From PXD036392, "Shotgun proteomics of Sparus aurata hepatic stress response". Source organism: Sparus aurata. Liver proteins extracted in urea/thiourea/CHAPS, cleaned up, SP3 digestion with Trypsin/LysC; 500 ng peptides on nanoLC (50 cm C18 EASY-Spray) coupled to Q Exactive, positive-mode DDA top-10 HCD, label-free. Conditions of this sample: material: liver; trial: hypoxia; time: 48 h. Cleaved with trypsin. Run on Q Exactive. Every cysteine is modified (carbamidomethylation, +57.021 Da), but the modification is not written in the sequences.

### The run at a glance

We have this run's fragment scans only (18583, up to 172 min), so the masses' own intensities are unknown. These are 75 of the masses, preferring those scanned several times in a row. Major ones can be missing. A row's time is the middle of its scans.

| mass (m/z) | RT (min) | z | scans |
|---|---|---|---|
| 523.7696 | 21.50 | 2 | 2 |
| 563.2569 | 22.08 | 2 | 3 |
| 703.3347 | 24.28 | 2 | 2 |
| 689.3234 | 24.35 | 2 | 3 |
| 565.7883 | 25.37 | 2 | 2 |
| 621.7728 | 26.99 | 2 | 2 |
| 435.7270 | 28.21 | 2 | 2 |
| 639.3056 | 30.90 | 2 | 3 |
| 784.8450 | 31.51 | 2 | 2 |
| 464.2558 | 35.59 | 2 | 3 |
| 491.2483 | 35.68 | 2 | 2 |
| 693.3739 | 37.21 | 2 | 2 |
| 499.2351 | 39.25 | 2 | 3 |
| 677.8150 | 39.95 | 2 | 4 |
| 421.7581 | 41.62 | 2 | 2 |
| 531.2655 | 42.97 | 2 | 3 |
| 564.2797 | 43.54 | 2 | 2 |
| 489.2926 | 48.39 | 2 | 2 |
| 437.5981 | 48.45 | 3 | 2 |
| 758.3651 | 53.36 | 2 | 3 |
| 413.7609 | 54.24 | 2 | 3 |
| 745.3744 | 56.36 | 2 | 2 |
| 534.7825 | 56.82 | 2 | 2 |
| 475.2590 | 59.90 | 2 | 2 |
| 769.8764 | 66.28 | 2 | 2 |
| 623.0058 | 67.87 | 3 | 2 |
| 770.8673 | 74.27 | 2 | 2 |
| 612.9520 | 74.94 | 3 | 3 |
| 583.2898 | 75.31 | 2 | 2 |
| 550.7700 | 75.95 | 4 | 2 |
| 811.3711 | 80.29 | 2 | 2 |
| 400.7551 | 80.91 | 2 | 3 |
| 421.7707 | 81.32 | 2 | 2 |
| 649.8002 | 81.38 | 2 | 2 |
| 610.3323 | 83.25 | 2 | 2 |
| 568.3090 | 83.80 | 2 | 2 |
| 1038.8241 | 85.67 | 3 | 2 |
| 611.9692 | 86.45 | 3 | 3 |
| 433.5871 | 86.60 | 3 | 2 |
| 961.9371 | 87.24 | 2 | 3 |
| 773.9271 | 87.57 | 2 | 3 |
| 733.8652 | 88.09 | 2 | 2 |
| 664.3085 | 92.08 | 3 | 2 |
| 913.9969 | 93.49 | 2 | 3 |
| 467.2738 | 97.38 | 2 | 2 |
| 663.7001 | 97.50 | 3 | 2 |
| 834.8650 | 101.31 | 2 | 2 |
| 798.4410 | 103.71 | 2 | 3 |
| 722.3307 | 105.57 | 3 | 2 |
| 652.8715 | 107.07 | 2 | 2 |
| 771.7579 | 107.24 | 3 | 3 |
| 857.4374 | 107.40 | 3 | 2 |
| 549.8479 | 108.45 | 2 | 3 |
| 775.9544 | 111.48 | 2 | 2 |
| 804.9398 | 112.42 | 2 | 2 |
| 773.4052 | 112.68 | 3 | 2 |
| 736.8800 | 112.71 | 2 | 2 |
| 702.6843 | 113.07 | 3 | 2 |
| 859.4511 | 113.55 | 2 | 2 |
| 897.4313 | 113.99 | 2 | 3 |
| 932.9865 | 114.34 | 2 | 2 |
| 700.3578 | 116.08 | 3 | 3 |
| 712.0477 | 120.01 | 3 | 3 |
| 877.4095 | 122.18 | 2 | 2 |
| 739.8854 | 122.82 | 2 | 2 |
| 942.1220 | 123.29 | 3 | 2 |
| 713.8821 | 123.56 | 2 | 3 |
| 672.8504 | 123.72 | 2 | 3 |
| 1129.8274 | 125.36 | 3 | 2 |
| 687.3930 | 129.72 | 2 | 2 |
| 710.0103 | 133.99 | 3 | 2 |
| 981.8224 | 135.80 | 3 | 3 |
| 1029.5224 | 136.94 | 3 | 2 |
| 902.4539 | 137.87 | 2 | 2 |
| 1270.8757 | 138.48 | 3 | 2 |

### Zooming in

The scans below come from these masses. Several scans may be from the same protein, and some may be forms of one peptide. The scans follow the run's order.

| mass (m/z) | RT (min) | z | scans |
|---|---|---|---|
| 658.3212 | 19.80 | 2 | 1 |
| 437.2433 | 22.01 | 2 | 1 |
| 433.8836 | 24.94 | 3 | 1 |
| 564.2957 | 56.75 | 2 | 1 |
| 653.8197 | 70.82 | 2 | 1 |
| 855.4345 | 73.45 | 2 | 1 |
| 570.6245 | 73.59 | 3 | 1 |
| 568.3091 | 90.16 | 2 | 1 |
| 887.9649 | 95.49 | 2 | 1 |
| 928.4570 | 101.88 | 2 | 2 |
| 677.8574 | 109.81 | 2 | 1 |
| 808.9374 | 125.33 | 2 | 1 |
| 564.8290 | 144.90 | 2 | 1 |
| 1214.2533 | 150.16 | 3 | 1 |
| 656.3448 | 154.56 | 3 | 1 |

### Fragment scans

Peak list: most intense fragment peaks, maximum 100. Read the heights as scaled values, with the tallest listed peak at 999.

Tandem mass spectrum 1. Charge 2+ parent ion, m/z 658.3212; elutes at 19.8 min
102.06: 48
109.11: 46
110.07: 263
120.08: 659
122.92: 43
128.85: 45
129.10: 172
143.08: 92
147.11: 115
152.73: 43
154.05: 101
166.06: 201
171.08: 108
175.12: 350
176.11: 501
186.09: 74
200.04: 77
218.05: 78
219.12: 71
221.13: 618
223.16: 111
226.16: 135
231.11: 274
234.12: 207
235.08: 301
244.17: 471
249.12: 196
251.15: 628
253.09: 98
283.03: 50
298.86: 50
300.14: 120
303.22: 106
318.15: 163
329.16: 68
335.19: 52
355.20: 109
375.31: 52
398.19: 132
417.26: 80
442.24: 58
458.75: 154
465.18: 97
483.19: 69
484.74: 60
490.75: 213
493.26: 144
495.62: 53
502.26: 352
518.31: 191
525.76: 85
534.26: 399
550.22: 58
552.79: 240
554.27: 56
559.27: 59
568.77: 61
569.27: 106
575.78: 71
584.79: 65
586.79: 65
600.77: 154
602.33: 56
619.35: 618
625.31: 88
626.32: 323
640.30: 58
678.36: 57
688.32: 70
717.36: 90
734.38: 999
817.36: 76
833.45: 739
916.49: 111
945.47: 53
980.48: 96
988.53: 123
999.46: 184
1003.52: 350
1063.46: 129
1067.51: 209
Explained peaks:
- 175.12: y1 +R
- 303.22: y2 +K
- 417.26: y3 +N
- 518.31: y4 +T
- 619.35: y5 +T
- 734.38: y6 +D
- 833.45: y7 +V
- 980.48: y8 +M[Oxidation]
- 490.75: y8²⁺
- 1067.51: y9 +S
- 534.26: y9²⁺
- 584.79: y10²⁺ +T
- 249.12: b2 +FT
- 483.19: b4 +SM[Oxidation]
- 602.33: y5-NH3
- 717.36: y6-NH3
- 916.49: y8-CH4SO
- 458.75: y8-CH4SO²⁺
- 1003.52: y9-CH4SO
- 502.26: y9-CH4SO²⁺
- 552.79: y10-CH4SO²⁺
- 575.78: y10-H2O²⁺
- 231.11: b2-H2O
- 318.15: b3-H2O
- 465.18: b4-H2O
- 221.13: a2
- 626.32: parent-CH4SO²⁺
- 235.08: internal SM[Oxidation]
- 120.08: imm F
Proposed peptide: FTSM[Oxidation]VDTTNKR
Confidence: 99%
Source protein: Uncharacterized protein (LOC115574503, A0A671X3S2)

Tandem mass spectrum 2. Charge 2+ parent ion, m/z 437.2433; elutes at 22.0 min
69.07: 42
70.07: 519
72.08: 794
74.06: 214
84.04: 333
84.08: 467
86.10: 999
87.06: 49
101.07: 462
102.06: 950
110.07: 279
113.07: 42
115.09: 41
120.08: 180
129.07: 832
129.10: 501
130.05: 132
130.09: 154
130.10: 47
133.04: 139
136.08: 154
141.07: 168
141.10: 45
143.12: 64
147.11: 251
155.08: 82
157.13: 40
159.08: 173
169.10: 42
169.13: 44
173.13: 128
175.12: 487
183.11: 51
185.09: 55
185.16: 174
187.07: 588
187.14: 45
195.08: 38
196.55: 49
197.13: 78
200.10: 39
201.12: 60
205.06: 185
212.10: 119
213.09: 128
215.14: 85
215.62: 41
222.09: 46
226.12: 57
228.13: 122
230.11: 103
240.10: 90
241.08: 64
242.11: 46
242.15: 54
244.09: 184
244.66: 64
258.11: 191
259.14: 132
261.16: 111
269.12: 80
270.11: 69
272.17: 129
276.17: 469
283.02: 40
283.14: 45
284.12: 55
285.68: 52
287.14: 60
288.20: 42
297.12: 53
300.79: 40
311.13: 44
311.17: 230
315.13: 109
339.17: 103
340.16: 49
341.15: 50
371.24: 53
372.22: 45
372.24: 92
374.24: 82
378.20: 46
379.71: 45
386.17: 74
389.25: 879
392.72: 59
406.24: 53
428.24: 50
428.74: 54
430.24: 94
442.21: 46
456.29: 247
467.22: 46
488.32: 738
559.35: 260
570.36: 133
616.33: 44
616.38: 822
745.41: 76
Explained peaks:
- 175.12: y1 +R
- 276.17: y2 +T
- 389.25: y3 +I
- 488.32: y4 +V
- 244.66: y4²⁺
- 559.35: y5 +A
- 616.38: y6 +G
- 745.41: y7 +E
- 129.07: b2 +AG
- 258.11: b3 +E
- 315.13: b4 +G
- 386.17: b5 +A
- 259.14: y2-NH3
- 371.24: y3-H2O
- 372.22: y3-NH3
- 392.72: y8-H2O²⁺
- 240.10: b3-H2O
- 297.12: b4-H2O
- 467.22: b6-H2O
- 101.07: a2
- 230.11: a3
- 287.14: a4
- 428.24: parent-H2O²⁺
- 159.08: internal GE-CO
- 187.07: internal GE
- 187.14: internal IT-CO
- 197.13: internal IT-H2O
- 215.14: internal IT
- 228.13: internal GAV
- 244.09: internal GEG
- 72.08: imm V
- 74.06: imm T
- 84.04: imm E-H2O
- 86.10: imm L/I
- 102.06: imm E
- 428.74: parent-H2O²⁺ isotope
Proposed peptide: AGEGAVITR
Confidence: 99%
Source protein: N-acylethanolamine-hydrolyzing acid amidase (LOC115582598, A0A671X4U9)

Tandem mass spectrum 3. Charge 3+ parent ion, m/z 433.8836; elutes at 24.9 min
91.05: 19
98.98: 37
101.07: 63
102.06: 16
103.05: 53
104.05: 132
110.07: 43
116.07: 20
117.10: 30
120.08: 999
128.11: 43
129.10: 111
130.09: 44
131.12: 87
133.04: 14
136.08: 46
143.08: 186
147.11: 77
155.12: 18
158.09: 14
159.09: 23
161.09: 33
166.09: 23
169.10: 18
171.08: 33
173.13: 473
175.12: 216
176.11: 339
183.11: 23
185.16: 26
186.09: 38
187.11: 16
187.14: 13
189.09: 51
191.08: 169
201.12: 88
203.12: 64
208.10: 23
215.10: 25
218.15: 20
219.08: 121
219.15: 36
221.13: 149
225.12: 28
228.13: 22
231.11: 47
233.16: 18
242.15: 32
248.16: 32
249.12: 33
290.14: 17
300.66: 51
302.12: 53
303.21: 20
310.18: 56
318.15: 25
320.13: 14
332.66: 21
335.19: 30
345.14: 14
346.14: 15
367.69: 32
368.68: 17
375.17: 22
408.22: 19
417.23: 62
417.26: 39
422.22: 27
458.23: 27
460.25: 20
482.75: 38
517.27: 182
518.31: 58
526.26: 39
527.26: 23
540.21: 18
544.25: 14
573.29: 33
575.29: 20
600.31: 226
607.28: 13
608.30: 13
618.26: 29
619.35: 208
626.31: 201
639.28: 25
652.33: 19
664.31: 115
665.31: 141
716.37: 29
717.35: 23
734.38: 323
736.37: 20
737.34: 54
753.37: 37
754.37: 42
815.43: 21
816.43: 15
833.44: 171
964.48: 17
Relative to scan 1, this peptide measures about 16.00 Da lighter. Shared peaks include scan 1's b2, y1, y2, y3, y5, y6 and y7. Shifted by that mass, divided by the ion's charge: scan 1's y8 to 964.48, y8²⁺ to 482.75, y9²⁺ to 526.26.
Explained peaks:
- 175.12: y1 +R
- 303.21: y2 +K
- 417.26: y3 +N
- 619.35: y5 +TT
- 310.18: y5²⁺
- 734.38: y6 +D
- 367.69: y6²⁺
- 833.44: y7 +V
- 417.23: y7²⁺
- 964.48: y8 +M
- 482.75: y8²⁺
- 526.26: y9²⁺ +S
- 249.12: b2 +FT
- 158.09: y1-NH3
- 716.37: y6-H2O
- 717.35: y6-NH3
- 815.43: y7-H2O
- 816.43: y7-NH3
- 408.22: y7-H2O²⁺
- 231.11: b2-H2O
- 318.15: b3-H2O
- 221.13: a2
- 302.12: internal TSM-H2O
- 320.13: internal TSM
- 346.14: internal MVD
- 104.05: imm M
- 120.08: imm F
Proposed peptide: FTSMVDTTNKR
Confidence: 99%
Source protein: Uncharacterized protein (LOC115574503, A0A671X3S2)

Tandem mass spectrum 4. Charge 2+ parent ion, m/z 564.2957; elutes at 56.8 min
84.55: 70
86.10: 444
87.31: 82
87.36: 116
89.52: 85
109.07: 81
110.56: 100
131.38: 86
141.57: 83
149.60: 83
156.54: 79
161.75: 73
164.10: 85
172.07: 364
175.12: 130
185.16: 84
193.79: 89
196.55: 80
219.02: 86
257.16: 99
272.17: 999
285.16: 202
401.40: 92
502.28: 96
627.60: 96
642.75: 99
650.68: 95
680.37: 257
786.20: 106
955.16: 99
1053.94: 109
Explained peaks:
- 175.12: y1 +R
- 272.17: y2 +P
- 680.37: y6
- 172.07: b2 +GN
- 285.16: b3 +I
- 257.16: a3
- 86.10: imm L/I
Proposed peptide: GNIYPVPDPR
Confidence: 99%
Source protein: L-2-hydroxyglutarate dehydrogenase, mitochondrial (L2HGDH, A0A671X3U8)

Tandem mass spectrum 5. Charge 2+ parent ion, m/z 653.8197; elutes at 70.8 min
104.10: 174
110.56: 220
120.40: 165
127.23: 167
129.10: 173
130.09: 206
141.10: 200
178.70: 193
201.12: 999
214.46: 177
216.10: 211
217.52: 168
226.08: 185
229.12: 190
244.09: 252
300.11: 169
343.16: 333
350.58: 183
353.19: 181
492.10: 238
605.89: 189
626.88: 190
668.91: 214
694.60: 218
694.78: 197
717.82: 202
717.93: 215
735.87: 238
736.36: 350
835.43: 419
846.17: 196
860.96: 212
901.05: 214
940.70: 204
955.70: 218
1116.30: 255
Explained peaks:
- 736.36: y7
- 835.43: y8 +V
- 229.12: b2 +DI
- 343.16: b3 +N
- 129.10: y1-H2O
- 130.09: y1-NH3
- 201.12: a2
Proposed peptide: DINEVMNSGLSK
Confidence: 90%
Source protein: Large ribosomal subunit protein P2 (RPLP2, A0A671YV01)

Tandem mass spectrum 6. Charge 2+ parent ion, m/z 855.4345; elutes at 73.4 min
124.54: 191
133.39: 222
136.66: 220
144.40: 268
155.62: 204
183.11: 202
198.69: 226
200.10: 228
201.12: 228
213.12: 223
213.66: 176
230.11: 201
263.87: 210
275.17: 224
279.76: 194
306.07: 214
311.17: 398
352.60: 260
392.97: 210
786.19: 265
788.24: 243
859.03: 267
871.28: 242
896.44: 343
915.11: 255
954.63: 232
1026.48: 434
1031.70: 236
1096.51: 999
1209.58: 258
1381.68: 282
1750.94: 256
Explained peaks:
- 275.17: y2 +QK
- 896.44: y7
- 1096.51: y9 +AE
- 1381.68: y12 +ATL
- 201.12: b2 +VT
- 183.11: b2-H2O
- 311.17: b3-H2O
Proposed peptide: VTQATLAEYEETVQK
Confidence: 90%
Source protein: aldehyde dehydrogenase (NAD(+)) (ALDH7A1, A0A671URL5)

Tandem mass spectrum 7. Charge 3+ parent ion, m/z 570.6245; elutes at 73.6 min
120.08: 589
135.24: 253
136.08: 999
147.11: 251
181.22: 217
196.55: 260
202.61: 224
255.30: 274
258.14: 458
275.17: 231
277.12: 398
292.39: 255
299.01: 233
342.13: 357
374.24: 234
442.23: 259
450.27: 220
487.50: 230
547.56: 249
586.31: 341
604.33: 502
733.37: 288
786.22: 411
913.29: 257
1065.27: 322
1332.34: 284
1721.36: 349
Explained peaks:
- 147.11: y1 +K
- 275.17: y2 +Q
- 374.24: y3 +V
- 604.33: y5 +ET
- 733.37: y6 +E
- 258.14: y2-NH3
- 586.31: y5-H2O
- 136.08: imm Y
Proposed peptide: VTQATLAEYEETVQK
Confidence: 90%
Source protein: aldehyde dehydrogenase (NAD(+)) (ALDH7A1, A0A671URL5)

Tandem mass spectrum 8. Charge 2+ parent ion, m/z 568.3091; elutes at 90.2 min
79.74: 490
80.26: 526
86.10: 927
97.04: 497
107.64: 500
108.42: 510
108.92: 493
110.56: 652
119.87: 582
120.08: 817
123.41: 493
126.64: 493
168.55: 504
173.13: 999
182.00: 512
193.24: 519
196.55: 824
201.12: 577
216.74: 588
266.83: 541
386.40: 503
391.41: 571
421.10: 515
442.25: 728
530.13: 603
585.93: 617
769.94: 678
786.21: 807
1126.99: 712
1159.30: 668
Explained peaks: -
Proposed peptide: not identified

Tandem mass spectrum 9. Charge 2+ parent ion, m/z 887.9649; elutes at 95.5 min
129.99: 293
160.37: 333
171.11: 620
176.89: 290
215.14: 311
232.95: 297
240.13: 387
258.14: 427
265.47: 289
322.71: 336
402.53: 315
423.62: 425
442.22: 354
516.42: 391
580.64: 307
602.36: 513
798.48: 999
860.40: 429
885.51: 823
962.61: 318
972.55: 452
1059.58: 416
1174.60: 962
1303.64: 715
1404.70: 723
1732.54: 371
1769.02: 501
Explained peaks:
- 602.36: y5
- 798.48: y7 +PV
- 885.51: y8 +S
- 972.55: y9 +S
- 1059.58: y10 +S
- 1174.60: y11 +D
- 1303.64: y12 +E
- 1404.70: y13 +T
- 171.11: b2 +GL
- 258.14: b3 +S
- 240.13: b3-H2O
- 215.14: internal LT
Proposed peptide: GLSLTEDSSSPVISNLR
Confidence: 99%
Source protein: Zgc:171452 (A0A671YRD9)

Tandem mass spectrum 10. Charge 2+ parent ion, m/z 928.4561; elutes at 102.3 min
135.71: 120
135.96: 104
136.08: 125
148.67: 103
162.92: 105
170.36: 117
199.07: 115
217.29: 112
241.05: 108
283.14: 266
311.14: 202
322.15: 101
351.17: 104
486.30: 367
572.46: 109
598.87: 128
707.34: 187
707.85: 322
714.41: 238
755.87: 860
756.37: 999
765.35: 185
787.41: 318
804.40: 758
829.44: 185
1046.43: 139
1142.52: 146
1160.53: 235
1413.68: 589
Explained peaks:
- 486.30: y4
- 714.41: y6 +LD
- 829.44: y7 +D
- 1160.53: y10 +SED
- 1413.68: y13 +PGV
- 707.34: y13²⁺
- 755.87: y14²⁺ +P
- 804.40: y15²⁺ +P
- 1142.52: y10-H2O
- 756.37: y14²⁺ isotope
Proposed peptide: FTPPPGVSEDDLDLTPR
Confidence: 90%
Source protein: Uncharacterized protein (LOC115574503, A0A671X3S2)

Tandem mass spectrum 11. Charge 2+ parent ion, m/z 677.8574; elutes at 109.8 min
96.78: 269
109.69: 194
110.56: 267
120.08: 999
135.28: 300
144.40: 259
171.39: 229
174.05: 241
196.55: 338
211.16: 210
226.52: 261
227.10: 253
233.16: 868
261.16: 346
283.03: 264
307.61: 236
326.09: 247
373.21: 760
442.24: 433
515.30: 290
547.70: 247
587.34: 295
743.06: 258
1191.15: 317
Explained peaks:
- 373.21: y3 +PEK
- 587.34: y5 +TL
- 261.16: b2 +FL
- 233.16: a2
- 120.08: imm F
Proposed peptide: FLFMTQTLPEK
Confidence: 90%
Source protein: a variant or close relative of Carboxylesterase type B domain-containing protein (A0A671U713)

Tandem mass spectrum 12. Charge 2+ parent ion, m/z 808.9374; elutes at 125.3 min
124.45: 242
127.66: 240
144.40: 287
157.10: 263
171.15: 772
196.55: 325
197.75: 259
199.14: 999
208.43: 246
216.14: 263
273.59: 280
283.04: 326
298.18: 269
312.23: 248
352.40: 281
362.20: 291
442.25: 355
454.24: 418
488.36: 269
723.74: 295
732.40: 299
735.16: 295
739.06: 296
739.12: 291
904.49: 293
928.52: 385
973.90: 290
Explained peaks: -
Proposed peptide: none found

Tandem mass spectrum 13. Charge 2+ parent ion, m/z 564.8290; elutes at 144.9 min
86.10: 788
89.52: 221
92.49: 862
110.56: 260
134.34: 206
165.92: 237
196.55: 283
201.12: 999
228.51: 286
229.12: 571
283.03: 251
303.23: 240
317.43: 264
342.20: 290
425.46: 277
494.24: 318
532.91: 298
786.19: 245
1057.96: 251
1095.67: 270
Explained peaks: -
Proposed peptide: not identified

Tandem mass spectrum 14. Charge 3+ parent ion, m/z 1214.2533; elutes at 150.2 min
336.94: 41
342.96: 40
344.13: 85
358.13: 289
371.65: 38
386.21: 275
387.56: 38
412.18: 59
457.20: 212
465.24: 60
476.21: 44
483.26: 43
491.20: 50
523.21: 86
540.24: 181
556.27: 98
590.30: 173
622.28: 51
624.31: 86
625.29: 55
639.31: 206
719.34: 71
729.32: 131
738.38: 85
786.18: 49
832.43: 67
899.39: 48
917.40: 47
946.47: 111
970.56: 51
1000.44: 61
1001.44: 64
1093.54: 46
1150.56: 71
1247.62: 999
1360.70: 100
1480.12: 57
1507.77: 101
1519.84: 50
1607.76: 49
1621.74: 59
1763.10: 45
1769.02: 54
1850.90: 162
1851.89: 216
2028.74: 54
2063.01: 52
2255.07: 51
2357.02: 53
Explained peaks:
- 386.21: y3 +PNR
- 590.30: y5 +GF
- 719.34: y6 +E
- 832.43: y7 +L
- 946.47: y8 +N
- 1093.54: y9 +F
- 1150.56: y10 +G
- 1247.62: y11 +P
- 624.31: y11²⁺
- 1360.70: y12 +L
- 1507.77: y13 +F
- 1850.90: y16 +PMD
- 358.13: b3 +DNQ
- 457.20: b4 +V
- 556.27: b5 +V
- 625.29: b6-H2O
- 738.38: b7-H2O
- 344.13: internal PMD
- 483.26: internal PAGGSL
- 491.20: internal PMDF
- 1851.89: y16 isotope
Proposed peptide: DNQVVSIPAGGSLM[Oxidation]DSTTPMDFLPGFNLEGFPNR via the M+1 peak
Confidence: 60%
Not ruled out: DNQVVSIP[Oxidation]AGGSLMDSTTPMDFLPGFNLEGFPNR via the M+1 peak [25%]
Source protein: Alpha-aminoadipic semialdehyde synthase, mitochondrial (AASS, A0A671V066)

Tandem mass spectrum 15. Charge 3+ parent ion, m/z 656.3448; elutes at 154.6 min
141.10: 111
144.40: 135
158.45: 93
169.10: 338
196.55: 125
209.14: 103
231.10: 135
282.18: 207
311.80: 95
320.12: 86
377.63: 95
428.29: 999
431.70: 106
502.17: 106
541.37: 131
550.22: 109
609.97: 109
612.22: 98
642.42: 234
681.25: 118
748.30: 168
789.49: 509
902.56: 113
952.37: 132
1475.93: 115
Explained peaks:
- 428.29: y4
- 541.37: y5 +I
- 642.42: y6 +T
- 789.49: y7 +F
- 902.56: y8 +I
- 320.12: b3 +DGF
- 550.22: b5 +TE
- 681.25: b6 +M
- 952.37: b9 +VGD
- 141.10: internal PA-CO
- 169.10: internal PA
- 231.10: internal TE
- 282.18: internal IPA
Proposed peptide: DGFTEMVGDLIFTIPAIK
Confidence: 99%
Source protein: a variant or close relative of Carboxylesterase type B domain-containing protein (A0A671U713)

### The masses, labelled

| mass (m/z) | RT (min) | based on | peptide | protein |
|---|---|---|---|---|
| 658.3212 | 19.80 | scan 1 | FTSM[Oxidation]VDTTNKR | Uncharacterized protein (A0A671X3S2) |
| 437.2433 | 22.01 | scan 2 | AGEGAVITR | N-acylethanolamine-hydrolyzing acid amidase (A0A671X4U9) |
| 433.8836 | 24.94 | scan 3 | FTSMVDTTNKR | Uncharacterized protein (A0A671X3S2) |
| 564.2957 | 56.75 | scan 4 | GNIYPVPDPR | L2HGDH |
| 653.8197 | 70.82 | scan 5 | DINEVMNSGLSK | RPLP2 |
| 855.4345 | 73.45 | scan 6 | VTQATLAEYEETVQK | ALDH7A1 |
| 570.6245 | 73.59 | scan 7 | VTQATLAEYEETVQK | ALDH7A1 |
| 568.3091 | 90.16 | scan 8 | no label | - |
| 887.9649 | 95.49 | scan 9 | GLSLTEDSSSPVISNLR | Zgc:171452 (A0A671YRD9) |
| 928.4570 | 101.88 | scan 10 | FTPPPGVSEDDLDLTPR | Uncharacterized protein (A0A671X3S2) |
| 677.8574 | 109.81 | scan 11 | FLFMTQTLPEK | a variant or close relative of Carboxylesterase type B domain-containing protein (A0A671U713) |
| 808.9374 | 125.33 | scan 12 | no label | - |
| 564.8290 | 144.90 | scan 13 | no label | - |
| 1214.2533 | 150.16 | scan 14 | DNQVVSIPAGGSLM[Oxidation]DSTTPMDFLPGFNLEGFPNR via the M+1 peak (site uncertain) | AASS |
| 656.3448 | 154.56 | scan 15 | DGFTEMVGDLIFTIPAIK | a variant or close relative of Carboxylesterase type B domain-containing protein (A0A671U713) |

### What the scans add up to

- Scans 1, 3 and 10: 2 peptides of Uncharacterized protein (LOC115574503, A0A671X3S2). These scans cover residues 209-219 and 473-489 of its 507 residues.
- Scans 11 and 15: 2 peptides of Carboxylesterase type B domain-containing protein (A0A671U713) or of its close relatives.